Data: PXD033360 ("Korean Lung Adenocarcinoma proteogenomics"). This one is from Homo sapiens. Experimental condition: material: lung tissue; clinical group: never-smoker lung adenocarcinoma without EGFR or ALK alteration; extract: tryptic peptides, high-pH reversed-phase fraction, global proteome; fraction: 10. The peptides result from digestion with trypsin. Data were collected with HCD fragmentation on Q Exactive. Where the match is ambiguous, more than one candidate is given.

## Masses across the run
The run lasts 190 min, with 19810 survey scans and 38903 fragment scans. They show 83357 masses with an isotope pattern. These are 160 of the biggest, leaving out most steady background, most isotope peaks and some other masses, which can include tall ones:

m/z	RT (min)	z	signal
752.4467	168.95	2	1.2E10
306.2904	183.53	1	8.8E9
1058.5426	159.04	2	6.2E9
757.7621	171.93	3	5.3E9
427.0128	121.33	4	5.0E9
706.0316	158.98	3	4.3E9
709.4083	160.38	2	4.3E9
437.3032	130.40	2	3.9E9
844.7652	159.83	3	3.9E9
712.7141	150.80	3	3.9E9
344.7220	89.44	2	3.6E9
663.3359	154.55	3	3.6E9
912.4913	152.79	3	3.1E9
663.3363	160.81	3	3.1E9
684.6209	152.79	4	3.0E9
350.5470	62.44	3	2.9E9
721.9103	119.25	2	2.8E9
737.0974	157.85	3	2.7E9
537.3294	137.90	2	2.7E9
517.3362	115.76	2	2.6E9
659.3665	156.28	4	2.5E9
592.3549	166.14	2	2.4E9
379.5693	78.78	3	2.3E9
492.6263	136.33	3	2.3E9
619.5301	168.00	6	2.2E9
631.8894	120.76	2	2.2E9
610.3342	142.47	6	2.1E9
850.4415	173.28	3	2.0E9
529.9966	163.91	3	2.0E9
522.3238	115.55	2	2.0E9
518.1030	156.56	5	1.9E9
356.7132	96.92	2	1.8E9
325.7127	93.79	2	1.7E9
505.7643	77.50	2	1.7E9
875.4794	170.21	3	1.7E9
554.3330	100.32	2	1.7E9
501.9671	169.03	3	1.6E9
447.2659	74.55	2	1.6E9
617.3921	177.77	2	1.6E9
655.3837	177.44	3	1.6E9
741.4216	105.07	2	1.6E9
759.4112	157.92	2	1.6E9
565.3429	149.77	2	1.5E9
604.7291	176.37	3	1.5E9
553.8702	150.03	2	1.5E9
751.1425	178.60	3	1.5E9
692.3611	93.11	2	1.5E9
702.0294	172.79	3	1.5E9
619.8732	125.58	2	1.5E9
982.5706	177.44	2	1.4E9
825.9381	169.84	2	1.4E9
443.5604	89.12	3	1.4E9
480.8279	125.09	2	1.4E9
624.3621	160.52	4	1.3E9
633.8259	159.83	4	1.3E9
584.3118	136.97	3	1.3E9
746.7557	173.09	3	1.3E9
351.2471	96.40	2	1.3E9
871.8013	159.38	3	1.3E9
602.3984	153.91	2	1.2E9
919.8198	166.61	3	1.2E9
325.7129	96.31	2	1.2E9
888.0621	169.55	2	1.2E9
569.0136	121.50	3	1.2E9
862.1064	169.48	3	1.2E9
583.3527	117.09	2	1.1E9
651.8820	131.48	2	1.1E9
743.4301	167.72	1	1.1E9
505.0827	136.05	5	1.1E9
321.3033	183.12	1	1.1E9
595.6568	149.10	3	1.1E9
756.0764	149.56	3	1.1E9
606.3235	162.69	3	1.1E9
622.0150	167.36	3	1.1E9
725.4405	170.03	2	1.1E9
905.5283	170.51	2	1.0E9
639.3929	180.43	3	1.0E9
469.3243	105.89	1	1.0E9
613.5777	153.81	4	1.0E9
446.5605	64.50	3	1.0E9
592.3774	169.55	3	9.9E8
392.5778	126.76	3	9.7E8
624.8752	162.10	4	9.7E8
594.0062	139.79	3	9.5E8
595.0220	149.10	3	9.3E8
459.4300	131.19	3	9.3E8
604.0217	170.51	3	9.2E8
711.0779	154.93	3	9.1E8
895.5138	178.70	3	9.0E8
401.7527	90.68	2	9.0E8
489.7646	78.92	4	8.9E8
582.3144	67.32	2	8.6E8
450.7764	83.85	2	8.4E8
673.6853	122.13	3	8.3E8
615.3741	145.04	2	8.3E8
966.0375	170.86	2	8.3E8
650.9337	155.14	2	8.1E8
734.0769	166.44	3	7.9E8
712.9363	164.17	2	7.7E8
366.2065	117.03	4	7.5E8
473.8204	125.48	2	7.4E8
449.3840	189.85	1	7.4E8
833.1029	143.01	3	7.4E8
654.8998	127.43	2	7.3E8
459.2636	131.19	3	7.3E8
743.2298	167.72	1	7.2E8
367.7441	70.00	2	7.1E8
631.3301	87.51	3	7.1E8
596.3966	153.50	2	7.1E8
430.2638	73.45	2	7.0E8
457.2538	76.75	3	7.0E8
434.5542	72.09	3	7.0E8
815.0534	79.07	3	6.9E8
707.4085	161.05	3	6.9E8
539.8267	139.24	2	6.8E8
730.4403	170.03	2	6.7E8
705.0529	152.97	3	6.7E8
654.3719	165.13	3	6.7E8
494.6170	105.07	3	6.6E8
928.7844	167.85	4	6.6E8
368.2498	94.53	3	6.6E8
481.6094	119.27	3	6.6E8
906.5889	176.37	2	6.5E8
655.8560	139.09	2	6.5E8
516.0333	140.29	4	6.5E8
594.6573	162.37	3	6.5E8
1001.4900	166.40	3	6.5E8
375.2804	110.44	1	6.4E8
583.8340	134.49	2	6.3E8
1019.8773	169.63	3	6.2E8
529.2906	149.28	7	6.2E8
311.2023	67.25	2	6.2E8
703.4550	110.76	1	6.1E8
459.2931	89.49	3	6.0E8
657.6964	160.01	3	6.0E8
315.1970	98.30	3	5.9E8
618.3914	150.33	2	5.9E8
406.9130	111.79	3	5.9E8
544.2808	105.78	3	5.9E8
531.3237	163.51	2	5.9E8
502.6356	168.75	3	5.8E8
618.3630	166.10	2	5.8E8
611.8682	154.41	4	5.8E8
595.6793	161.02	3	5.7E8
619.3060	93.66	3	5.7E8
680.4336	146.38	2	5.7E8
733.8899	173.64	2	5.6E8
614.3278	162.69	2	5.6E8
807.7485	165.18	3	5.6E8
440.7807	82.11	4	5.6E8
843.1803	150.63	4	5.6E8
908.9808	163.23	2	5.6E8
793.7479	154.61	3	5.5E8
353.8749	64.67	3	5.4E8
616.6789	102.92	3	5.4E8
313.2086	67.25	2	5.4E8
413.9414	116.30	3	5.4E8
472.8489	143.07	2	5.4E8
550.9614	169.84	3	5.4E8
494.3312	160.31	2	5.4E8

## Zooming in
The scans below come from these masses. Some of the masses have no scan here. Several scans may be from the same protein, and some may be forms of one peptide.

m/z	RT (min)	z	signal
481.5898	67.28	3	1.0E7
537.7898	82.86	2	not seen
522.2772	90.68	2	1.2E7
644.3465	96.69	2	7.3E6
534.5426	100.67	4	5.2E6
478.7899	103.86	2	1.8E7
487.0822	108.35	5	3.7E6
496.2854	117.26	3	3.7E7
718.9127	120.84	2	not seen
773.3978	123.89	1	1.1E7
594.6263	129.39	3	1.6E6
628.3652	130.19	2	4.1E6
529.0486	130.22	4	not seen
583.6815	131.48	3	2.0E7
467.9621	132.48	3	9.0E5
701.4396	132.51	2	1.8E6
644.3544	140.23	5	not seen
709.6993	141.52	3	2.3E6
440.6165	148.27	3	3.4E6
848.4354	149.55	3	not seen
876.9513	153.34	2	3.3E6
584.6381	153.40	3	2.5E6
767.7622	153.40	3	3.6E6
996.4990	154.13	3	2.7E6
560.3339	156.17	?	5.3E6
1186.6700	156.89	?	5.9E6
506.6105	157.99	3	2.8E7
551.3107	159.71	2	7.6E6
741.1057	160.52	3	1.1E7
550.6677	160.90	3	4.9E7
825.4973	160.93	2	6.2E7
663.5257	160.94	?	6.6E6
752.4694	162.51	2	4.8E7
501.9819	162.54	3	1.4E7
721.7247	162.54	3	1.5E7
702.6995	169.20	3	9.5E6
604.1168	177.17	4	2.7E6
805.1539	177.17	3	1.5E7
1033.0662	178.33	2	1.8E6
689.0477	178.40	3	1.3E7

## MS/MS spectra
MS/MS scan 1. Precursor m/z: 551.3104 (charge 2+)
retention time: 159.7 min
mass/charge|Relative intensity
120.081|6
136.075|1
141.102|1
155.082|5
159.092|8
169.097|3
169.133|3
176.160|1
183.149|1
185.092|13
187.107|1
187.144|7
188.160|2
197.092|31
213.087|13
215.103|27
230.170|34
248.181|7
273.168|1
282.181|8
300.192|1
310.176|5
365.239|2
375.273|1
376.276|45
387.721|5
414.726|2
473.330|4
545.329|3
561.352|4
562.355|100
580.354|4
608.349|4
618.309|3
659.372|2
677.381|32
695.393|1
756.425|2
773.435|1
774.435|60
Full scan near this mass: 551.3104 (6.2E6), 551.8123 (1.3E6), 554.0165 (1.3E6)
Best candidate: [+42.0106]-ATIPDWK[+229.1629]
Confidence: secure, 99%
Peak labels: immonium W = 159.092, internal PD-CO = 185.092, a2 = 187.107, b2-H2O = 197.092, internal PD = 213.087, b2 = 215.103, intact tag = 230.170, a3 = 300.192, b3-H2O = 310.176, y1 = 376.276, y4²⁺ = 387.721, y2-NH3 = 545.329, y2 = 562.355, y3-H2O = 659.372, y3 = 677.381, y4-H2O = 756.425, y4 = 774.435

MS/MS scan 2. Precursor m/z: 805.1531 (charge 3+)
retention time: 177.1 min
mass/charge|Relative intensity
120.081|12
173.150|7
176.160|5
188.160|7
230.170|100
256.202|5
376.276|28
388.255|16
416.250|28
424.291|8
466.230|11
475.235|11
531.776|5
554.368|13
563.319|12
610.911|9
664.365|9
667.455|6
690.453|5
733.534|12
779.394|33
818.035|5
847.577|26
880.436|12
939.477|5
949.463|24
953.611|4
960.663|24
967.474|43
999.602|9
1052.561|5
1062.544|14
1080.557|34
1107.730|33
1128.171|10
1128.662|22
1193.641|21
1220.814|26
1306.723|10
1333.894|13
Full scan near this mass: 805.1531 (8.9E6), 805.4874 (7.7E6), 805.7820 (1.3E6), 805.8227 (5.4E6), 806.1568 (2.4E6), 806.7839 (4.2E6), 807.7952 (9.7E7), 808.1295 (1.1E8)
Best candidate: [+229.1629]-WFTDTSIILFLNK[+229.1629]K[+229.1629]
Confidence: secure, 99%
Peak labels: immonium F = 120.081, intact tag = 230.170, y1 = 376.276, a1 = 388.255, b1 = 416.250, y3²⁺ = 424.291, y5²⁺ = 554.368, b2 = 563.319, y6²⁺ = 610.911, b3 = 664.365, y7²⁺ = 667.455, y2 = 733.534, b4 = 779.394, y10²⁺ = 818.035, y3 = 847.577, b5 = 880.436, a6 = 939.477, b6-H2O = 949.463, y4 = 960.663, b6 = 967.474, y13²⁺ = 999.602, a7 = 1052.561, b7-H2O = 1062.544, b7 = 1080.557, y5 = 1107.730, b8 = 1193.641, y6 = 1220.814, b9 = 1306.723, y7 = 1333.894

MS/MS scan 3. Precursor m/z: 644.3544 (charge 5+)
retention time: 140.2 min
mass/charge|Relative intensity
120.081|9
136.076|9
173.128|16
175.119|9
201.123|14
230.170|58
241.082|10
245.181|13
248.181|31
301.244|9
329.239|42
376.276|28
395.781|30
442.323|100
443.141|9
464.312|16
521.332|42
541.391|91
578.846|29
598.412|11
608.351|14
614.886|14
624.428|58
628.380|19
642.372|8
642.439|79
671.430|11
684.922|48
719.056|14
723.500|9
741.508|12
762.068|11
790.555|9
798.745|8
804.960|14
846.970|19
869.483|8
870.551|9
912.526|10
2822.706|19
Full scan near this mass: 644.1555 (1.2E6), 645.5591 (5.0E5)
Best candidate: [+229.1629]-VLVTVEEDDTIM[+15.9949]EELVDNHGK[+229.1629]K[+229.1629] via the M+1 peak
Confidence: secure, 99%
Peak labels: internal VT-CO = 173.128, internal VT = 201.123, intact tag = 230.170, y2³⁺ = 245.181, a1 = 301.244, b1 = 329.239, y1 = 376.276, y3²⁺ = 395.781, b2 = 442.323, y4²⁺ = 464.312, y5²⁺ = 521.332, b3 = 541.391, y6²⁺ = 578.846, b4-H2O = 624.428, y7²⁺ = 628.380, b4 = 642.439, y8²⁺ = 684.922, b5-H2O = 723.500, b5 = 741.508, y3 = 790.555, y10-H2O²⁺ = 804.960, b6 = 870.551

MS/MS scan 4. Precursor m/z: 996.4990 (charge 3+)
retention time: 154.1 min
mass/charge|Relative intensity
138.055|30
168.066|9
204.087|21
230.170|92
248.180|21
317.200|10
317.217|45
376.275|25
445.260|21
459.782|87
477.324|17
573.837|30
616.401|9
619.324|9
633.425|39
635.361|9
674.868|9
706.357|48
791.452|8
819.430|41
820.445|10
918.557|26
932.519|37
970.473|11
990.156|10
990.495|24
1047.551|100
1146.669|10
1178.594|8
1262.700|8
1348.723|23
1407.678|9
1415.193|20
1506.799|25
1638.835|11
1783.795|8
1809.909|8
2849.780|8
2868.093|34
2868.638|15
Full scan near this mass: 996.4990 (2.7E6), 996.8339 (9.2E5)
Best candidate: [+229.1629]-SQSSSLLDMGNMSASDLDVADRTK[+229.1629] via the M+1 peak
Confidence: secure, 99%
Peak labels: intact tag = 230.170, b1 = 317.200, y3²⁺ = 317.217, y1 = 376.275, b2 = 445.260, y6²⁺ = 459.782, y2 = 477.324, y8²⁺ = 573.837, y3-NH3 = 616.401, b4 = 619.324, y3 = 633.425, y10²⁺ = 674.868, b5 = 706.357, y6 = 918.557, b7 = 932.519, y16²⁺ = 970.473, parent-H2O³⁺ = 990.156, parent-NH3³⁺ = 990.495, b8 = 1047.551, y8 = 1146.669, b9 = 1178.594, y10 = 1348.723, y12 = 1506.799

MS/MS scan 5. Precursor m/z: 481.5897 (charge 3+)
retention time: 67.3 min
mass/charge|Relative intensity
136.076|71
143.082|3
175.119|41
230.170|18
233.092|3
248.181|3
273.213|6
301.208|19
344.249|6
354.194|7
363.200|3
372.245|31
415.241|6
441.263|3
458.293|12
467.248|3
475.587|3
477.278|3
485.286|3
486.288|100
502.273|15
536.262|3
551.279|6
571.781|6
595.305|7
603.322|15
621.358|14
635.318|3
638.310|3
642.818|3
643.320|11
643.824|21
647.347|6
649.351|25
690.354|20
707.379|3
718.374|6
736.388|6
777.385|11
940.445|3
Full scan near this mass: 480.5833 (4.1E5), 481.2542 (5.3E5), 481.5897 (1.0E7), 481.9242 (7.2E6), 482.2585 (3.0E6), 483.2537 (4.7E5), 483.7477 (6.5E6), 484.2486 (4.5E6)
Best candidate: [+229.1629]-AANYSSTSTRR
Confidence: secure, 99%
Peak labels: immonium Y = 136.076, y1 = 175.119, intact tag = 230.170, a1 = 273.213, b1 = 301.208, a2 = 344.249, y6²⁺ = 354.194, b2 = 372.245, y3-NH3 = 415.241, a3 = 458.293, parent-H2O³⁺ = 475.587, b3 = 486.288, y4-NH3 = 502.273, y9²⁺ = 536.262, y10²⁺ = 571.781, y5-NH3 = 603.322, a4 = 621.358, b4 = 649.351, y6-NH3 = 690.354, y6 = 707.379, b5-H2O = 718.374, b5 = 736.388, y7-NH3 = 777.385, y8-NH3 = 940.445

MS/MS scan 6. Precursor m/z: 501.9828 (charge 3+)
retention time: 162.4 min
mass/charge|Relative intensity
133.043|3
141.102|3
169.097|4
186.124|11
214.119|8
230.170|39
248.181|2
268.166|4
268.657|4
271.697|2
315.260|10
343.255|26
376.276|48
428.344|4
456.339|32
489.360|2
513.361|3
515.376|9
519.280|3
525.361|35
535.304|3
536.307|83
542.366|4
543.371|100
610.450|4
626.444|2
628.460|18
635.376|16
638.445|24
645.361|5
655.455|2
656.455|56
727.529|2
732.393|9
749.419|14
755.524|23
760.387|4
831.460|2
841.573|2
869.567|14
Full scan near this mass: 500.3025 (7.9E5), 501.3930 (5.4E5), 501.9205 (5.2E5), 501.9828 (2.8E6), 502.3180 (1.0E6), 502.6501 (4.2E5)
Best candidate: [+229.1629]-LLSIVNVC[+57.0215]K[+229.1629]
Confidence: secure, 99%
Peak labels: immonium C(cam) = 133.043, internal VN-CO = 186.124, internal VN = 214.119, intact tag = 230.170, y2²⁺ = 268.657, a1 = 315.260, b1 = 343.255, y1 = 376.276, a2 = 428.344, b2 = 456.339, a3 = 515.376, y2-NH3 = 519.280, b3-H2O = 525.361, y2 = 536.307, b3 = 543.371, a4 = 628.460, y3 = 635.376, b4-H2O = 638.445, b4 = 656.455, a5 = 727.529, y4-NH3 = 732.393, y4 = 749.419, b5 = 755.524, y5-NH3 = 831.460, a6 = 841.573, b6 = 869.567

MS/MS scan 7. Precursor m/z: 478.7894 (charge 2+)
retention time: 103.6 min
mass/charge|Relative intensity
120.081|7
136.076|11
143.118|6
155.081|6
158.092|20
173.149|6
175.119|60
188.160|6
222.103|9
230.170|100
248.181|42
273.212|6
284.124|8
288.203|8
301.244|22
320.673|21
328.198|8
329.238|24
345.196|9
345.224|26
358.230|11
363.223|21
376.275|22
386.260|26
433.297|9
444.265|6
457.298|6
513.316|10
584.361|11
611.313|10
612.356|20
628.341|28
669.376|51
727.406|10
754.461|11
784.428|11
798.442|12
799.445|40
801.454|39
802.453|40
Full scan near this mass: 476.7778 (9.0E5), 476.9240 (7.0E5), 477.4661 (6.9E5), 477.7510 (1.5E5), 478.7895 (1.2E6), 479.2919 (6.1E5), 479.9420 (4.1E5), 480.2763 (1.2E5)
Best candidate: [+229.1629]-VGPEGLR
Confidence: secure, 99%
Peak labels: y1-NH3 = 158.092, y1 = 175.119, intact tag = 230.170, internal GPE = 284.124, y2 = 288.203, a1 = 301.244, y3-NH3 = 328.198, b1 = 329.238, y3 = 345.224, b2 = 386.260, a4 = 584.361, y6-NH3 = 611.313, b4 = 612.356, y6 = 628.341, b5 = 669.376

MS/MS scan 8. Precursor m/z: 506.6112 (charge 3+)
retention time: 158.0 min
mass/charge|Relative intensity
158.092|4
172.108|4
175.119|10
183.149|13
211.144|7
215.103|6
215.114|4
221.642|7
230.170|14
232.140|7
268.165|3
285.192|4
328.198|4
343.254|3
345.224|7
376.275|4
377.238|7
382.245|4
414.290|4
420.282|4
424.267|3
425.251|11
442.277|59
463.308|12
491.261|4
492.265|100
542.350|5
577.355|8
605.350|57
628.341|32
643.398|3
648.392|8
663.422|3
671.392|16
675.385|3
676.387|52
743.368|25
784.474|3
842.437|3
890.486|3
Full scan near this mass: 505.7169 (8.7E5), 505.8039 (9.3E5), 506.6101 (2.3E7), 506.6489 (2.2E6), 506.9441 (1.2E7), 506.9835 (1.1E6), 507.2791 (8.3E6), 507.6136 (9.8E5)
Best candidate: [+229.1629]-FDIAVDGEPLGR
Confidence: secure, 99%
Peak labels: y1-NH3 = 158.092, y1 = 175.119, internal PL-CO = 183.149, internal PL = 211.144, internal VD = 215.103, y2-NH3 = 215.114, y4²⁺ = 221.642, intact tag = 230.170, y2 = 232.140, internal PLG = 268.165, y3-NH3 = 328.198, y3 = 345.224, b1 = 377.238, y4-H2O = 424.267, y4-NH3 = 425.251, y4 = 442.277, b2 = 492.265, a3 = 577.355, b3 = 605.350, y6 = 628.341, a4 = 648.392, b4 = 676.387, y7 = 743.368, y8 = 842.437, b6 = 890.486

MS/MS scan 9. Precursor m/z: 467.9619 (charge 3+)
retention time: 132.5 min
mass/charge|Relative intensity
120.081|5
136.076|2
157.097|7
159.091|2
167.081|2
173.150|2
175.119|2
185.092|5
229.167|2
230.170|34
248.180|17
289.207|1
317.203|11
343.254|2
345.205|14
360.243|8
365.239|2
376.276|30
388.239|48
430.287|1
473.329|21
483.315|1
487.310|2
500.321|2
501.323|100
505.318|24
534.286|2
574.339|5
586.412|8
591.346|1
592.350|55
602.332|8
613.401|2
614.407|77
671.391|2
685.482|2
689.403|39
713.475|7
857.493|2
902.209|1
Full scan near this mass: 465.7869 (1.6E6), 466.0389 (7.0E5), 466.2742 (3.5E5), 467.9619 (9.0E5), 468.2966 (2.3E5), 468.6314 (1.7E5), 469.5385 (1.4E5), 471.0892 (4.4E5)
Best candidate: [+229.1629]-SAILVPSEK[+229.1629]
Confidence: secure, 99%
Peak labels: internal PS-CO = 157.097, internal PS-H2O = 167.081, internal PS = 185.092, intact tag = 230.170, a1 = 289.207, b1 = 317.203, y4²⁺ = 345.205, a2 = 360.243, y1 = 376.276, b2 = 388.239, a3 = 473.329, b3-H2O = 483.315, y2-H2O = 487.310, b3 = 501.323, y2 = 505.318, y3-H2O = 574.339, a4 = 586.412, y3 = 592.350, b4 = 614.407, y4-H2O = 671.391, a5 = 685.482, y4 = 689.403, b5 = 713.475

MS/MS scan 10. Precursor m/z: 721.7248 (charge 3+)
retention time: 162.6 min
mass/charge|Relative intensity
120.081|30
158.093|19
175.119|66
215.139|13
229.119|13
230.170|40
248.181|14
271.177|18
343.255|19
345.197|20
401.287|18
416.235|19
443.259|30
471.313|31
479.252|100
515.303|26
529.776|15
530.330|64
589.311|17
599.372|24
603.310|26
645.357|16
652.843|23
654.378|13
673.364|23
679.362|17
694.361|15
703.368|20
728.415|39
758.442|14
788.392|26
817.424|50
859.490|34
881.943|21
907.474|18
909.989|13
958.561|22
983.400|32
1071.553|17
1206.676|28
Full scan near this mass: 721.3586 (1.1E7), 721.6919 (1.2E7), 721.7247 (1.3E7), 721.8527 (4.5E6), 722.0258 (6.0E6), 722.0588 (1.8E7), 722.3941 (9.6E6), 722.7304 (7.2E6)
Best candidate: [+229.1629]-DAVRGNDTFVTLDEILR
Confidence: secure, 99%
Peak labels: immonium F = 120.081, y1-NH3 = 158.093, y1 = 175.119, internal TL = 215.139, internal LD = 229.119, intact tag = 230.170, y2-NH3 = 271.177, b1 = 345.197, y3 = 401.287, b2 = 416.235, b7²⁺ = 479.252, b3 = 515.303, b8²⁺ = 529.776, y4 = 530.330, b9²⁺ = 603.310, y5 = 645.357, b10²⁺ = 652.843, b4-NH3 = 654.378, b11-H2O²⁺ = 694.361, b11²⁺ = 703.368, y6 = 758.442, b13²⁺ = 817.424, y7 = 859.490, b14²⁺ = 881.943, y16²⁺ = 909.989, y8 = 958.561, y10 = 1206.676
Likely co-fragmented peptide: [+229.1629]-LQQELDDATMDLEQQR [z=3] - b2 = 471.313, b3 = 599.372, y5 = 673.364, b4 = 728.415, y6 = 788.392, b7 = 1071.553

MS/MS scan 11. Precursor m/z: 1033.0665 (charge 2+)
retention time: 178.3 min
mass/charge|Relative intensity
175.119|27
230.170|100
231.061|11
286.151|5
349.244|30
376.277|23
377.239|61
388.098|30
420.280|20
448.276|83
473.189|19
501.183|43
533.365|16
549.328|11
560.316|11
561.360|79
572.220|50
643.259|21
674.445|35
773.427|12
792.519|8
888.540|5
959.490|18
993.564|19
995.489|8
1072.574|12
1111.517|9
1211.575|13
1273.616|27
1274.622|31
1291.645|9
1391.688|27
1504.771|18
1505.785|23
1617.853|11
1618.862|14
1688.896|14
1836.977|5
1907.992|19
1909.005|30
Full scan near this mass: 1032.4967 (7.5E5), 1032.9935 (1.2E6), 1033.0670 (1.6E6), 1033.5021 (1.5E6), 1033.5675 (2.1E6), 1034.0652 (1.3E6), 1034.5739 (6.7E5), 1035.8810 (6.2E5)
Best candidate: [+229.1629]-FALITW[+31.9898]IGENVSGLQR
Confidence: probable, 90%
Peak labels: y1 = 175.119, intact tag = 230.170, y2-NH3 = 286.151, a1 = 349.244, b1 = 377.239, a2 = 420.280, b2 = 448.276, a3 = 533.365, y5 = 560.316, b3 = 561.360, b4 = 674.445, y7 = 773.427, y9 = 959.490, b6 = 993.564, y10 = 1072.574, y11-NH3 = 1273.616, y11-NH3+i = 1274.622, y12 = 1391.688, y13 = 1504.771, y13+i = 1505.785, y14 = 1617.853, y14+i = 1618.862, y15 = 1688.896

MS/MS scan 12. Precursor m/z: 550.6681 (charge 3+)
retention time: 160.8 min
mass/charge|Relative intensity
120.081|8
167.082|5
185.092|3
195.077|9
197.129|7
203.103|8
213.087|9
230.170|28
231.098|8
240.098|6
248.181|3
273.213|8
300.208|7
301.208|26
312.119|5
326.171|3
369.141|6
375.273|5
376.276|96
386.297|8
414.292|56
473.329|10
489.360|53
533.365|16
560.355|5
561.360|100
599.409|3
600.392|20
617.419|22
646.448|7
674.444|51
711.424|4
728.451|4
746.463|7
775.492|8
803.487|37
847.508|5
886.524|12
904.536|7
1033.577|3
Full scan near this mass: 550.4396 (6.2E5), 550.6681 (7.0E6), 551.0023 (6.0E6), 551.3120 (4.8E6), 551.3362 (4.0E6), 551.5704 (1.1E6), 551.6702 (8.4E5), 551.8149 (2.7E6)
Best candidate: [+229.1629]-ALFLETEQLK[+229.1629]
Confidence: secure, 99%
Peak labels: immonium F = 120.081, internal ET-CO = 203.103, internal ET-H2O = 213.087, intact tag = 230.170, internal ET = 231.098, a1 = 273.213, b1 = 301.208, y1 = 376.276, a2 = 386.297, b2 = 414.292, y2 = 489.360, a3 = 533.365, b3 = 561.360, y3-H2O = 599.409, y3-NH3 = 600.392, y3 = 617.419, a4 = 646.448, b4 = 674.444, y4-H2O = 728.451, y4 = 746.463, a5 = 775.492, b5 = 803.487, y5 = 847.508, b6-H2O = 886.524, b6 = 904.536, b7 = 1033.577

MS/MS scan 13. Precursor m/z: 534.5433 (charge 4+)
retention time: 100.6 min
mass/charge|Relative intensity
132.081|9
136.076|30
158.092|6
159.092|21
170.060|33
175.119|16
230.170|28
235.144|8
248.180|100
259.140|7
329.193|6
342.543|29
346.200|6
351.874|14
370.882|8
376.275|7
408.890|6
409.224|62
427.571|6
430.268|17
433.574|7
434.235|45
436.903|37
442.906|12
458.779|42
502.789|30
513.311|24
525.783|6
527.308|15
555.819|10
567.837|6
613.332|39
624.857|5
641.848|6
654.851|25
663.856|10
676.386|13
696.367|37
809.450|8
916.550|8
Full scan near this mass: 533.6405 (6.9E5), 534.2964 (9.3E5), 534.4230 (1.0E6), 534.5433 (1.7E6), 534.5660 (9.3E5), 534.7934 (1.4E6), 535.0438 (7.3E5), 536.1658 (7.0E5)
Best candidate: none found

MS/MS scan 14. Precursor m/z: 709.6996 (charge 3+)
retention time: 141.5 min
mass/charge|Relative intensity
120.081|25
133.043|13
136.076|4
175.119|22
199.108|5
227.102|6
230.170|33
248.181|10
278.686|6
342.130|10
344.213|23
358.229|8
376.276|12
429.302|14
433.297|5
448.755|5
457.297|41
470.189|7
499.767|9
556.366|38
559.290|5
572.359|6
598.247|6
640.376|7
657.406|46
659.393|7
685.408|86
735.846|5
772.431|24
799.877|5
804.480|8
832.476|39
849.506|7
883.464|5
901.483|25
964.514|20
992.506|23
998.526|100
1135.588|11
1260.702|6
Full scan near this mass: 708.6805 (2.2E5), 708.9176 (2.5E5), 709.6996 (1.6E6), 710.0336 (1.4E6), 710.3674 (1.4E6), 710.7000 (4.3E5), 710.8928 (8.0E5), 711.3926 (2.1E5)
Best candidate: [+229.1629]-NIVEFC[+57.0215]HPEDQQLLR
Confidence: secure, 99%
Peak labels: immonium F = 120.081, immonium C(cam) = 133.043, y1 = 175.119, internal PE-CO = 199.108, internal PE = 227.102, intact tag = 230.170, internal PED = 342.130, b1 = 344.213, a2 = 429.302, b2 = 457.297, internal PEDQ = 470.189, y8²⁺ = 499.767, b3 = 556.366, y9-H2O²⁺ = 559.290, internal PEDQQ = 598.247, y5-NH3 = 640.376, y5 = 657.406, b4 = 685.408, b10²⁺ = 735.846, y6 = 772.431, b11²⁺ = 799.877, a5 = 804.480, b5 = 832.476, y7-H2O = 883.464, a6 = 964.514, b6 = 992.506, y8 = 998.526, y9 = 1135.588

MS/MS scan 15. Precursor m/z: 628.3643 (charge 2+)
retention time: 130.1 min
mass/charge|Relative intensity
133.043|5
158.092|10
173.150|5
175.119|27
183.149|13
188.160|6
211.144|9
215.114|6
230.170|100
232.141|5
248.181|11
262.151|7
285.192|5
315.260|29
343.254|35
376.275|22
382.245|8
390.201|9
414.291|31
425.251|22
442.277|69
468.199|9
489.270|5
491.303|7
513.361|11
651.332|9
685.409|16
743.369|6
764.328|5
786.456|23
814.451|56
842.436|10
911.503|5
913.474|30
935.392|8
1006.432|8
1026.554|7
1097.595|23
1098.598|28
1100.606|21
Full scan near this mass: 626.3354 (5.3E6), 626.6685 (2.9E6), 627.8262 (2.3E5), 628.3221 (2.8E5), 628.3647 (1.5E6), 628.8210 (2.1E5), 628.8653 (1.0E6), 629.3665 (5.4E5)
Relative to scan 8, this peptide measures about 262.10 Da lighter. The peaks in common include that scan's y1, y2, y4, y7 and y8. Moved by the same mass: scan 8's b3 to 343.254 (b1 here), b4 to 414.291 (b2 here).
Best candidate: [+229.1629]-IAVDGEPLGR
Confidence: secure, 99%
Peak labels: y1-NH3 = 158.092, y1 = 175.119, internal PL-CO = 183.149, internal PL = 211.144, y2-NH3 = 215.114, intact tag = 230.170, y2 = 232.141, a1 = 315.260, b1 = 343.254, b2 = 414.291, y4-NH3 = 425.251, y4 = 442.277, b3 = 513.361, b5 = 685.409, y7 = 743.369, a6 = 786.456, b6 = 814.451, y8 = 842.436, b7 = 911.503, y9 = 913.474

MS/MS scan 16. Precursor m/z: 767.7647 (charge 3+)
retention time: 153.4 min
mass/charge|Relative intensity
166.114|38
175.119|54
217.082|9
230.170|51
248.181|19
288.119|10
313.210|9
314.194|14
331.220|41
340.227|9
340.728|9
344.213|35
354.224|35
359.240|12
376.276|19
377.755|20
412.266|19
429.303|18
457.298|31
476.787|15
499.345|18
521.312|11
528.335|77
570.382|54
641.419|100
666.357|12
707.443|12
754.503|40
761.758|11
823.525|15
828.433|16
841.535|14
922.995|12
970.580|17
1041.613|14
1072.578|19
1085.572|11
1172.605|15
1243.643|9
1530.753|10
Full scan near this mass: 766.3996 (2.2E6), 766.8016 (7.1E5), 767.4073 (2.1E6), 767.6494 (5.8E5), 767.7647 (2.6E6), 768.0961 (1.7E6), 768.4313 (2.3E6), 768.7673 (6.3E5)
Best candidate: [+229.1629]-NIAIISEAASSGISLQADRR
Confidence: secure, 99%
Peak labels: y2²⁺ = 166.114, y1 = 175.119, internal SE = 217.082, intact tag = 230.170, internal SEA = 288.119, y2-H2O = 313.210, y2-NH3 = 314.194, y2 = 331.220, b1 = 344.213, a2 = 429.303, b2 = 457.298, b3 = 528.335, b4 = 641.419, y13²⁺ = 666.357, b5 = 754.503, parent-H2O³⁺ = 761.758, b6-H2O = 823.525, y7-NH3 = 828.433, b6 = 841.535, y18²⁺ = 922.995, b7 = 970.580, b8 = 1041.613, y10-NH3 = 1085.572, y11-NH3 = 1172.605, y12-NH3 = 1243.643, y15-NH3 = 1530.753

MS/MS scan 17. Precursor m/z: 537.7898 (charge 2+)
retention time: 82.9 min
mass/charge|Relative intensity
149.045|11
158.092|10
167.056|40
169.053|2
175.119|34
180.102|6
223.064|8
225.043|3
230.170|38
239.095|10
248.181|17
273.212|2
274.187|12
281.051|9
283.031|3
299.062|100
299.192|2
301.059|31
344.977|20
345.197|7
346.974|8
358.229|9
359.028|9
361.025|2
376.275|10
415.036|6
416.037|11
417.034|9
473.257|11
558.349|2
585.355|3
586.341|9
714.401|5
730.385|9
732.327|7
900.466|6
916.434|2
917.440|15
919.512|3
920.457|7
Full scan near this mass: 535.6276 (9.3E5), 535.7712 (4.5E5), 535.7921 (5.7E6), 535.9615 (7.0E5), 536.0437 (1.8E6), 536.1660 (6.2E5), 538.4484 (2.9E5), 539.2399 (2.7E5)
Best candidate: [+229.1629]-DQLQADR
Confidence: favoured, 65%
Runners-up: something unlisted - outside chance, 35%
Peak labels: y1-NH3 = 158.092, y1 = 175.119, intact tag = 230.170, b1 = 345.197, b2 = 473.257, a3 = 558.349, b3 = 586.341, b4 = 714.401, y6 = 730.385, b6 = 900.466

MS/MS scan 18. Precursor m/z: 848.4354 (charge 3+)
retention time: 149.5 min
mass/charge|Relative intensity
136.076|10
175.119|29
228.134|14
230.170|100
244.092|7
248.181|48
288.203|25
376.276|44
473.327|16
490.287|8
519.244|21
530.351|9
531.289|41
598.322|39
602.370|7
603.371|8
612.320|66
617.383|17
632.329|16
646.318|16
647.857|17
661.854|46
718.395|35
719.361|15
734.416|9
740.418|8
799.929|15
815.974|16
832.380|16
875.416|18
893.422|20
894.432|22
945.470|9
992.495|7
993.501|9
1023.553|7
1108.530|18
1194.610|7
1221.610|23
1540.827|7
Best candidate: no peptide assigned

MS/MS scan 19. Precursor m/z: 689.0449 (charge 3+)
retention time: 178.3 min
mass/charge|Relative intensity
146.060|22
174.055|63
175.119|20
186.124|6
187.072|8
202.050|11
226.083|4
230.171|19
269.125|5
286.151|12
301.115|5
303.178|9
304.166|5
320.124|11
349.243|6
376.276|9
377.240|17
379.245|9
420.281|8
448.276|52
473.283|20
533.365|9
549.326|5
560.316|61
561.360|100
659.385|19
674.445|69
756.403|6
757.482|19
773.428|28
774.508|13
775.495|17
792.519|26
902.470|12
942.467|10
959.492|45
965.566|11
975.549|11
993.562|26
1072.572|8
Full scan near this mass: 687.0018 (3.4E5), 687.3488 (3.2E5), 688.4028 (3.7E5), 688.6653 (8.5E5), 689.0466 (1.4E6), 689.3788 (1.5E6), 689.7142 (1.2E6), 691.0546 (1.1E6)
The same neutral mass as scan 11, at another charge and at about the same time. Recurring here: that scan's b3, b4, b6, y1, y5, y7, y9 and y10.
Best candidate: [+229.1629]-FALITW[+31.9898]IGENVSGLQR
Confidence: probable, 90%
Peak labels: y1 = 175.119, internal GE = 187.072, intact tag = 230.171, y2-NH3 = 286.151, internal GEN = 301.115, y2 = 303.178, internal TW[+31.9898] = 320.124, a1 = 349.243, b1 = 377.240, a2 = 420.281, b2 = 448.276, y4 = 473.283, a3 = 533.365, y5 = 560.316, b3 = 561.360, y6 = 659.385, b4 = 674.445, y7-NH3 = 756.403, b5-H2O = 757.482, y7 = 773.428, b5 = 775.495, y8 = 902.470, y9-NH3 = 942.467, y9 = 959.492, a6 = 965.566, b6-H2O = 975.549, b6 = 993.562, y10 = 1072.572

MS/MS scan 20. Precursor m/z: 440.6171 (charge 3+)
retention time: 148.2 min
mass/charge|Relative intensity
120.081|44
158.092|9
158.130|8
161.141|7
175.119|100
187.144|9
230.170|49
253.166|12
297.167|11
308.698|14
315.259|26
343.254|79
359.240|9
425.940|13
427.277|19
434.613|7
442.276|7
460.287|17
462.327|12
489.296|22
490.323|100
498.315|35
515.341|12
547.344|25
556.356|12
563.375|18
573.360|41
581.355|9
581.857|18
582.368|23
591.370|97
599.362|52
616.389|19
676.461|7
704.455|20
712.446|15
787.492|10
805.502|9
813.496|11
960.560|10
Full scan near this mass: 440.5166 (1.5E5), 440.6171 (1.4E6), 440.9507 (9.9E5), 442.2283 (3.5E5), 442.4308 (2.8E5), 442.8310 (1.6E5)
Best candidate: [+229.1629]-LFTLTALRR
Confidence: secure, 99%
Peak labels: immonium F = 120.081, y1-NH3 = 158.092, y1 = 175.119, intact tag = 230.170, y5²⁺ = 308.698, a1 = 315.259, b1 = 343.254, y3-NH3 = 427.277, parent-H2O³⁺ = 434.613, internal TALR = 442.276, a2 = 462.327, y8²⁺ = 489.296, b2 = 490.323, y4-NH3 = 498.315, y4 = 515.341, a3 = 563.375, b8²⁺ = 573.360, b3 = 591.370, y5-NH3 = 599.362, y5 = 616.389, a4 = 676.461, b4 = 704.455, y6-NH3 = 712.446, b5-H2O = 787.492, b5 = 805.502, y7-NH3 = 813.496, y8-NH3 = 960.560

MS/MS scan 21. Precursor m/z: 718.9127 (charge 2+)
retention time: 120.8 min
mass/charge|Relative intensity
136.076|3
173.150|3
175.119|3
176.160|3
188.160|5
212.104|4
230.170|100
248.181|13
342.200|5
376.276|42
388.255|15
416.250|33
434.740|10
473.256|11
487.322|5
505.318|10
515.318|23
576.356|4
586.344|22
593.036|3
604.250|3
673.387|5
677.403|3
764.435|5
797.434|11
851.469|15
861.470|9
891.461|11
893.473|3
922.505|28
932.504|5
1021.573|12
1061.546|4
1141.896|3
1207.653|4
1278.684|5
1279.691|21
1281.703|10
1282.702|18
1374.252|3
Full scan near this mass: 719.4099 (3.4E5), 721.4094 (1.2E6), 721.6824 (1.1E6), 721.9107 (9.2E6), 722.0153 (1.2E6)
Best candidate: [+229.1629]-WVASSTAEK[+229.1629]
Confidence: secure, 99%
Peak labels: intact tag = 230.170, y1 = 376.276, a1 = 388.255, b1 = 416.250, a2 = 487.322, y2 = 505.318, b2 = 515.318, y3 = 576.356, b4 = 673.387, y4 = 677.403, y5 = 764.435, y6 = 851.469, b6 = 861.470, y7 = 922.505, b7 = 932.504, y8 = 1021.573, b8 = 1061.546

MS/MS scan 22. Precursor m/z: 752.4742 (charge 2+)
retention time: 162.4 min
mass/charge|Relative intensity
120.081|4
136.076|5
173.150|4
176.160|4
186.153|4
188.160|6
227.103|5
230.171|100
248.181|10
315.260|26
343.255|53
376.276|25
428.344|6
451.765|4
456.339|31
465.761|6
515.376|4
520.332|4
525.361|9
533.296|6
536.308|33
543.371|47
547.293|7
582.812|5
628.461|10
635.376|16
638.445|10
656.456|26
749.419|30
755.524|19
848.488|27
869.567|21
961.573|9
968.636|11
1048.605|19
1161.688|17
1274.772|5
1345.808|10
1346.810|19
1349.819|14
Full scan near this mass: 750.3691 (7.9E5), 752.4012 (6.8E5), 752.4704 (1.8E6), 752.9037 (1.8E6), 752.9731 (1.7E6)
Same neutral mass as scan 6, at another charge and at about the same time. Recurring here: that scan's b3, b4, b5, b6, y1, y2, y3 and y4.
Best candidate: [+229.1629]-LLSIVNVC[+57.0215]K[+229.1629]
Confidence: probable, 90%
Peak labels: intact tag = 230.171, a1 = 315.260, b1 = 343.255, y1 = 376.276, a2 = 428.344, b2 = 456.339, a3 = 515.376, b3-H2O = 525.361, y2 = 536.308, b3 = 543.371, a4 = 628.461, y3 = 635.376, b4-H2O = 638.445, b4 = 656.456, y4 = 749.419, b5 = 755.524, y5 = 848.488, b6 = 869.567, y6 = 961.573, b7 = 968.636, y7 = 1048.605, y8 = 1161.688

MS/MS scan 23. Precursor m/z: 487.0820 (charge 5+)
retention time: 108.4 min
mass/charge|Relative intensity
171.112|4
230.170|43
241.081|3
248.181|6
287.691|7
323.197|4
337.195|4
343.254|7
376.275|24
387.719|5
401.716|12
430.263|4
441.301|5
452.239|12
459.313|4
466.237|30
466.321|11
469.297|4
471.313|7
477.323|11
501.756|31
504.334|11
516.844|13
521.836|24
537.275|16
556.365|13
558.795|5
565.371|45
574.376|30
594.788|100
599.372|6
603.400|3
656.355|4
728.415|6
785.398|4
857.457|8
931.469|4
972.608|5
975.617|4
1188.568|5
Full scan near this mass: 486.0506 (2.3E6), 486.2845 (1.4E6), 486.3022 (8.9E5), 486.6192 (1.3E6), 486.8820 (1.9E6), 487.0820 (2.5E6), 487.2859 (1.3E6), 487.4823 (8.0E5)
Best candidate: [+229.1629]-RSAEEEAADLPTK[+229.1629]PTK[+229.1629] via the M+1 peak
Confidence: secure, 99%
Peak labels: intact tag = 230.170, y3²⁺ = 287.691, b4²⁺ = 337.195, y1 = 376.275, b5²⁺ = 401.716, y2-H2O = 459.313, b6²⁺ = 466.237, y4²⁺ = 466.321, y2 = 477.323, b7²⁺ = 501.756, y5²⁺ = 516.844, b8²⁺ = 537.275, y3-H2O = 556.365, y6²⁺ = 565.371, y3 = 574.376, b9²⁺ = 594.788, b4-NH3 = 656.355, b5-NH3 = 785.398, b6 = 931.469, b9 = 1188.568

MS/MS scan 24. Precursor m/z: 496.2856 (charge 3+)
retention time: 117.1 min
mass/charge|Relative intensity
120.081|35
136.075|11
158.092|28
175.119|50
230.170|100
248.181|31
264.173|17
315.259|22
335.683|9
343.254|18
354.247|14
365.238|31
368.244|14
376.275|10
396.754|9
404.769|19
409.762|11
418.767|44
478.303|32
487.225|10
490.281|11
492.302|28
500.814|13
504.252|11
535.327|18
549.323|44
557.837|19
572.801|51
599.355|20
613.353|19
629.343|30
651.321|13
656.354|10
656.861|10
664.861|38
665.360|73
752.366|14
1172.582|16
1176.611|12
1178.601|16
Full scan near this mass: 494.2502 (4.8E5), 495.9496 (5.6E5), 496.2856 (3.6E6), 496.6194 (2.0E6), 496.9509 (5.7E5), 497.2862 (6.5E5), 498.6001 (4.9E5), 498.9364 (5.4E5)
Best candidate: not identified

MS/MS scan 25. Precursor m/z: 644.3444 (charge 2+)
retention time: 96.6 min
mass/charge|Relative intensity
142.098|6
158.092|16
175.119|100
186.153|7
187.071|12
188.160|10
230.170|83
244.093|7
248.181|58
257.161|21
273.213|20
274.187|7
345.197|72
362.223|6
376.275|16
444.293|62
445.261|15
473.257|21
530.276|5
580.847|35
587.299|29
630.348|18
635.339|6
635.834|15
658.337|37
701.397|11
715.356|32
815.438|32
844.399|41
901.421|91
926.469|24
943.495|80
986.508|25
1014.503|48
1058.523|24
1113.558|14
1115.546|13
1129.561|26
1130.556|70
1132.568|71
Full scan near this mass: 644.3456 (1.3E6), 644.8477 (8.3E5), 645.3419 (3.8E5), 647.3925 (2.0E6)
Best candidate: [+229.1629]-DQGGAGEGLVR
Confidence: secure, 99%
Peak labels: y1-NH3 = 158.092, y1 = 175.119, internal GE = 187.071, intact tag = 230.170, internal GEG = 244.093, y2-NH3 = 257.161, y2 = 274.187, b1 = 345.197, y4 = 444.293, a2 = 445.261, b2 = 473.257, b3 = 530.276, b4 = 587.299, parent-H2O²⁺ = 635.339, parent-NH3²⁺ = 635.834, b5 = 658.337, y7 = 701.397, b6 = 715.356, y9 = 815.438, b7 = 844.399, b8 = 901.421, y10-NH3 = 926.469, y10 = 943.495, a9 = 986.508, b9 = 1014.503

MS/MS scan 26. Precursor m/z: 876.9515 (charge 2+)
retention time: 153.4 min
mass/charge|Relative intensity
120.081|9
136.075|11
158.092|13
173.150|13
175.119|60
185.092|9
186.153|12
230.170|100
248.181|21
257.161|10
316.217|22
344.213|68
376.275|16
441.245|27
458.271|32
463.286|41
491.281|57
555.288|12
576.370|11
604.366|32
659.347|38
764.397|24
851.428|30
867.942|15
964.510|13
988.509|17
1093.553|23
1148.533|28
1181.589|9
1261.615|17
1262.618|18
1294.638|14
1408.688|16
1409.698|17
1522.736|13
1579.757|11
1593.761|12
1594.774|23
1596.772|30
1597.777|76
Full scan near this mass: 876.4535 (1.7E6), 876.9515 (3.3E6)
Best candidate: [+229.1629]-NFLC[+57.0215]SLESNPSVR via the M+1 peak
Confidence: secure, 99%
Peak labels: immonium F = 120.081, y1-NH3 = 158.092, y1 = 175.119, internal PS = 185.092, intact tag = 230.170, y2-NH3 = 257.161, a1 = 316.217, b1 = 344.213, y4-NH3 = 441.245, y4 = 458.271, a2 = 463.286, b2 = 491.281, y5-NH3 = 555.288, a3 = 576.370, b3 = 604.366, y6 = 659.347, b4 = 764.397, b5 = 851.428, parent-NH3²⁺ = 867.942, b6 = 964.510, y9 = 988.509, b7 = 1093.553, y10 = 1148.533, y11 = 1261.615, y11+i = 1262.618, b9 = 1294.638, y12 = 1408.688, y12+i = 1409.698

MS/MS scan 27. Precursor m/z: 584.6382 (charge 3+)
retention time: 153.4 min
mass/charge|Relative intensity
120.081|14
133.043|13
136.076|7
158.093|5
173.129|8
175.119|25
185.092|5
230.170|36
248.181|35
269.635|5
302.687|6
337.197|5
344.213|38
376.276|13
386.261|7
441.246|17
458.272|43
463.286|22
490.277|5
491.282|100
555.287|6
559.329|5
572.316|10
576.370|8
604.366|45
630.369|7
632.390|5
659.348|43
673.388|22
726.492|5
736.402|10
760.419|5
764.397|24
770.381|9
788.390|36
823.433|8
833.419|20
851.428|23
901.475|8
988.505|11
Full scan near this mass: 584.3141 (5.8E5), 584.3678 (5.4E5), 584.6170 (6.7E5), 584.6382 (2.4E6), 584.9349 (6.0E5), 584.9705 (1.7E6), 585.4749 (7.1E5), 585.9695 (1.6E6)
Best candidate: [+229.1629]-NFLC[+57.0215]SLESNPSVR
Confidence: secure, 99%
Peak labels: immonium F = 120.081, immonium C(cam) = 133.043, y1-NH3 = 158.093, y1 = 175.119, internal PS = 185.092, intact tag = 230.170, b1 = 344.213, y4-NH3 = 441.246, y4 = 458.272, a2 = 463.286, b2 = 491.282, y5-NH3 = 555.287, y5 = 572.316, a3 = 576.370, b3 = 604.366, y6 = 659.348, a4 = 736.402, b4 = 764.397, y7-H2O = 770.381, y7 = 788.390, a5 = 823.433, b5-H2O = 833.419, b5 = 851.428, y8 = 901.475, y9 = 988.505

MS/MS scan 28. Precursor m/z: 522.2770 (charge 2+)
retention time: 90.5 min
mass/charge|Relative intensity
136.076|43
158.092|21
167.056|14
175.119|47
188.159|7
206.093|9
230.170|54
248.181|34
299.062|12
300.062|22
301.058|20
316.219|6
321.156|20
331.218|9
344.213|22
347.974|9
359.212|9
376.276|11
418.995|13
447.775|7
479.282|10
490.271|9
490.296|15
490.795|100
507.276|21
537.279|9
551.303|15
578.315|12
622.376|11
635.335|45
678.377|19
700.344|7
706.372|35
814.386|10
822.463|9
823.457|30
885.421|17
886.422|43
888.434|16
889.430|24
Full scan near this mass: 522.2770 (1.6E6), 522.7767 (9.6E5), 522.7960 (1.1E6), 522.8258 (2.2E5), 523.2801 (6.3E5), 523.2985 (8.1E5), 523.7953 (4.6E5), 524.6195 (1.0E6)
Best candidate: [+229.1629]-NYAGAYR
Confidence: secure, 99%
Peak labels: immonium Y = 136.076, y1-NH3 = 158.092, y1 = 175.119, intact tag = 230.170, a1 = 316.219, y2-NH3 = 321.156, b1 = 344.213, a2 = 479.282, b2 = 507.276, y5 = 537.279, b3 = 578.315, b4 = 635.335, a5 = 678.377, y6 = 700.344, b5 = 706.372

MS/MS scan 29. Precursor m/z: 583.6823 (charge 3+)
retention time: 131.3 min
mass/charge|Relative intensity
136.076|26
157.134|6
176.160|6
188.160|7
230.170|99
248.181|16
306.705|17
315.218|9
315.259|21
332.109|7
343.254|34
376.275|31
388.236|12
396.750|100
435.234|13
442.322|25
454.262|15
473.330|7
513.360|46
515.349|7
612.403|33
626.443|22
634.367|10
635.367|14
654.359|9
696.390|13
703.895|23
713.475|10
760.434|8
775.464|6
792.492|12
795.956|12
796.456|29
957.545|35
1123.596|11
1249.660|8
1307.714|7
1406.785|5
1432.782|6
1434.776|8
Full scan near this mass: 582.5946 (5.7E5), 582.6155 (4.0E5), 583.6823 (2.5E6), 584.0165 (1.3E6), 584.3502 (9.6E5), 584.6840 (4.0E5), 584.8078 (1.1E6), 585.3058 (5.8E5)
Best candidate: [+229.1629]-IVAISEDYPRK[+229.1629]
Confidence: secure, 99%
Peak labels: immonium Y = 136.076, intact tag = 230.170, y3-NH3²⁺ = 306.705, y3²⁺ = 315.218, a1 = 315.259, internal SED = 332.109, b1 = 343.254, y1 = 376.275, y4-NH3²⁺ = 388.236, y4²⁺ = 396.750, b2 = 442.322, y5²⁺ = 454.262, b3 = 513.360, y2-NH3 = 515.349, y3-NH3 = 612.403, b4 = 626.443, y9²⁺ = 654.359, y10²⁺ = 703.895, b5 = 713.475, y4-NH3 = 775.464, y4 = 792.492, b7 = 957.545, y7 = 1123.596, y9 = 1307.714, y10 = 1406.785

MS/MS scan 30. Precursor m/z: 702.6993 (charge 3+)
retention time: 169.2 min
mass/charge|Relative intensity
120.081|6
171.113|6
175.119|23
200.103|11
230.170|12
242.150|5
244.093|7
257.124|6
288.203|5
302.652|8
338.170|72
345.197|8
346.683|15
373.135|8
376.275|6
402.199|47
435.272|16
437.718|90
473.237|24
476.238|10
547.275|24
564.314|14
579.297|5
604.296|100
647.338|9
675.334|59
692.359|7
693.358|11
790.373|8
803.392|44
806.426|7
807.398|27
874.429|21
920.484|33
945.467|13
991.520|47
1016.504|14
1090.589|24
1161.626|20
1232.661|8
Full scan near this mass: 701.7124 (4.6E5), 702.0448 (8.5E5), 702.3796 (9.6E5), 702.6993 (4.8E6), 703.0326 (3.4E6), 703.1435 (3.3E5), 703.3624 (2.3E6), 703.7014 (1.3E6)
Best candidate: [+229.1629]-DMAGAQAAAVALNEEFLR
Confidence: secure, 99%
Peak labels: immonium F = 120.081, internal AV = 171.113, y1 = 175.119, internal AQ = 200.103, intact tag = 230.170, internal AAV = 242.150, internal NE = 244.093, internal GAQ = 257.124, y2 = 288.203, b1 = 345.197, internal NEE = 373.135, y3 = 435.272, b2 = 476.238, b3 = 547.275, y4 = 564.314, b4 = 604.296, a5 = 647.338, b5 = 675.334, y5 = 693.358, y6-NH3 = 790.373, b6 = 803.392, y6 = 807.398, b7 = 874.429, y7 = 920.484, b8 = 945.467, y8 = 991.520, b9 = 1016.504, y9 = 1090.589, y10 = 1161.626, y11 = 1232.661

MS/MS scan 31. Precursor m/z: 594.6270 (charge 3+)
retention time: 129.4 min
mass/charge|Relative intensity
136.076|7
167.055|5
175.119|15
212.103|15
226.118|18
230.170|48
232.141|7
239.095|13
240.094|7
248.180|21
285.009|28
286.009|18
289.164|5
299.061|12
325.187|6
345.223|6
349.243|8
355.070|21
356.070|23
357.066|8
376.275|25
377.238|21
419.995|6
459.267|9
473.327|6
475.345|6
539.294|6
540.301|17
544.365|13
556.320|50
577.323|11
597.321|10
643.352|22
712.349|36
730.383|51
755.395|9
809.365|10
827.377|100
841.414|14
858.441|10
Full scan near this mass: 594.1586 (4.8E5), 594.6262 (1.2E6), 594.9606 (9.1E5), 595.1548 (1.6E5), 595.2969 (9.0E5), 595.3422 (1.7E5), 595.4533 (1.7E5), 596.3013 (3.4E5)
Best candidate: [+229.1629]-FYGDDPQSSPNLGR
Confidence: secure, 99%
Peak labels: immonium Y = 136.076, y1 = 175.119, internal PN = 212.103, internal PQ = 226.118, intact tag = 230.170, y2 = 232.141, internal PNL = 325.187, y3 = 345.223, a1 = 349.243, b1 = 377.238, y4 = 459.267, y5-NH3 = 539.294, b2 = 540.301, y5 = 556.320, b3 = 597.321, y6 = 643.352, b4 = 712.349, y7 = 730.383, b5-H2O = 809.365, b5 = 827.377, y8-NH3 = 841.414, y8 = 858.441

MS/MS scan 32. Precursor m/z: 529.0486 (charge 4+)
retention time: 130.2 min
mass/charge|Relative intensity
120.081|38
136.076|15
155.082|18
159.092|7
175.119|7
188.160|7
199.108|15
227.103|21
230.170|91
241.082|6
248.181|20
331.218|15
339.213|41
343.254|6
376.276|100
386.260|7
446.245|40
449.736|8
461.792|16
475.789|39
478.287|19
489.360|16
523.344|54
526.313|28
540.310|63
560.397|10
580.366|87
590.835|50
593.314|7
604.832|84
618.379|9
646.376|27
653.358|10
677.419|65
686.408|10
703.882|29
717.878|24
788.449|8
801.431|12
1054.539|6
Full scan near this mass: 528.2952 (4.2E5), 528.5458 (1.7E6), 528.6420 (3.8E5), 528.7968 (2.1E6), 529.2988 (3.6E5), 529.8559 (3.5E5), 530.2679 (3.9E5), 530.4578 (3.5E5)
Best candidate: [+229.1629]-TDFK[+229.1629]EEPEPGFK[+229.1629] via the M+2 peak
Confidence: secure, 99%
Peak labels: immonium F = 120.081, internal PG = 155.082, internal EP-CO = 199.108, internal EP = 227.103, intact tag = 230.170, b1 = 331.218, y4²⁺ = 339.213, y1 = 376.276, b2 = 446.245, b4²⁺ = 475.789, y2 = 523.344, b5²⁺ = 540.310, y3 = 580.366, b3 = 593.314, b6²⁺ = 604.832, b7²⁺ = 653.358, y4 = 677.419, b8²⁺ = 717.878, y5-H2O = 788.449

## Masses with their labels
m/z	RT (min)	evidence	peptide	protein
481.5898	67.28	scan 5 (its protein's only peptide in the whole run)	[+229.1629]-AANYSSTSTRR	TMEM43 (rests on one peptide)
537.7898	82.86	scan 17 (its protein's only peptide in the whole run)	[+229.1629]-DQLQADR (uncertain)	TRIM31, if the peptide is right (rests on one peptide)
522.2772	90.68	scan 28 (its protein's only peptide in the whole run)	[+229.1629]-NYAGAYR	TSTD1 (rests on one peptide)
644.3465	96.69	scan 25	[+229.1629]-DQGGAGEGLVR	MAP2
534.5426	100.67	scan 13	unlabelled	-
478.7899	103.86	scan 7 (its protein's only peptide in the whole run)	[+229.1629]-VGPEGLR	COL5A3 (rests on one peptide)
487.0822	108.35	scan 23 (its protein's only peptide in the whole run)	[+229.1629]-RSAEEEAADLPTK[+229.1629]PTK[+229.1629] via the M+1 peak	PCNP (rests on one peptide)
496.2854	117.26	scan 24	unlabelled	-
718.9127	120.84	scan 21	[+229.1629]-WVASSTAEK[+229.1629]	EXOC1
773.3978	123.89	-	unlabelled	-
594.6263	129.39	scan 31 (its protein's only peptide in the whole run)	[+229.1629]-FYGDDPQSSPNLGR	ALDH3B1 (rests on one peptide)
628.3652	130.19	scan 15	[+229.1629]-IAVDGEPLGR	PPIA
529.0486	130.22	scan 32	[+229.1629]-TDFK[+229.1629]EEPEPGFK[+229.1629] via the M+2 peak	QARS1
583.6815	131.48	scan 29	[+229.1629]-IVAISEDYPRK[+229.1629]	DSG2
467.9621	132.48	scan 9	[+229.1629]-SAILVPSEK[+229.1629]	MAP2
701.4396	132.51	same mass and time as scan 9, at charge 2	[+229.1629]-SAILVPSEK[+229.1629]	MAP2
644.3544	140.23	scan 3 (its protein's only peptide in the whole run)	[+229.1629]-VLVTVEEDDTIM[+15.9949]EELVDNHGK[+229.1629]K[+229.1629] via the M+1 peak	NANS (rests on one peptide)
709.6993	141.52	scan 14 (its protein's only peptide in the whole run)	[+229.1629]-NIVEFC[+57.0215]HPEDQQLLR	ARNT (rests on one peptide)
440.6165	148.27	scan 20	[+229.1629]-LFTLTALRR	QARS1
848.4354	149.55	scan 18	unlabelled	-
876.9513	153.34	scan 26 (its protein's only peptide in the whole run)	[+229.1629]-NFLC[+57.0215]SLESNPSVR via the M+1 peak	IDO1 (rests on one peptide)
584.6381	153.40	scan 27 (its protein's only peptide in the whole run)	[+229.1629]-NFLC[+57.0215]SLESNPSVR	IDO1 (rests on one peptide)
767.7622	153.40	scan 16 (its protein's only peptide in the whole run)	[+229.1629]-NIAIISEAASSGISLQADRR	SBNO1 (rests on one peptide)
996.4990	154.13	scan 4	[+229.1629]-SQSSSLLDMGNMSASDLDVADRTK[+229.1629] via the M+1 peak	EXOC1
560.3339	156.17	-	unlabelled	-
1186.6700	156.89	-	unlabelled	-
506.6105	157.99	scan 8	[+229.1629]-FDIAVDGEPLGR	PPIA
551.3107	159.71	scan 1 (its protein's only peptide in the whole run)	[+42.0106]-ATIPDWK[+229.1629]	PPP1R18 (rests on one peptide)
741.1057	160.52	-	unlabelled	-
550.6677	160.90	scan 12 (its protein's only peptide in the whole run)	[+229.1629]-ALFLETEQLK[+229.1629]	ALCAM (rests on one peptide)
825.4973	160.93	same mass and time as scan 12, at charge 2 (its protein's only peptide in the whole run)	[+229.1629]-ALFLETEQLK[+229.1629]	ALCAM (rests on one peptide)
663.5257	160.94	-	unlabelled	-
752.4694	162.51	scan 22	[+229.1629]-LLSIVNVC[+57.0215]K[+229.1629]	EXOC1
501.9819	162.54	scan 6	[+229.1629]-LLSIVNVC[+57.0215]K[+229.1629]	EXOC1
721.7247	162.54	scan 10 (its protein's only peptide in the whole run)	[+229.1629]-DAVRGNDTFVTLDEILR	MRE11 (rests on one peptide)
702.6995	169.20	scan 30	[+229.1629]-DMAGAQAAAVALNEEFLR	DSG2
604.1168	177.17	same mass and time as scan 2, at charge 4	[+229.1629]-WFTDTSIILFLNK[+229.1629]K[+229.1629]	GNAI2 (or a close relative)
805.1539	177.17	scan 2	[+229.1629]-WFTDTSIILFLNK[+229.1629]K[+229.1629]	GNAI2 (or a close relative)
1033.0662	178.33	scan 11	[+229.1629]-FALITW[+31.9898]IGENVSGLQR	COTL1
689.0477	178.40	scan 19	[+229.1629]-FALITW[+31.9898]IGENVSGLQR	COTL1

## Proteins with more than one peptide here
- Scans 4, 6, 21 and 22: 3 peptides of Exocyst complex component 1 (EXOC1, Q9NV70). These scans cover residues 20-28, 100-108 and 487-510 of its 894 residues.
- Scans 8 and 15: 2 peptides of Peptidyl-prolyl cis-trans isomerase A (PPIA, P62937). These scans cover residues 8-19 of its 165 residues.
- Scans 9 and 25: 2 peptides of Microtubule-associated protein 2 (MAP2, P11137). These scans cover residues 33-43 and 1634-1642 of its 1827 residues.
- Scans 20 and 32: 2 peptides of Glutamine--tRNA ligase (QARS1, P47897). These scans cover residues 516-524 and 617-628 of its 775 residues.
- Scans 29 and 30: 2 peptides of Desmoglein-2 (DSG2, Q14126). These scans cover residues 469-479 and 756-773 of its 1118 residues.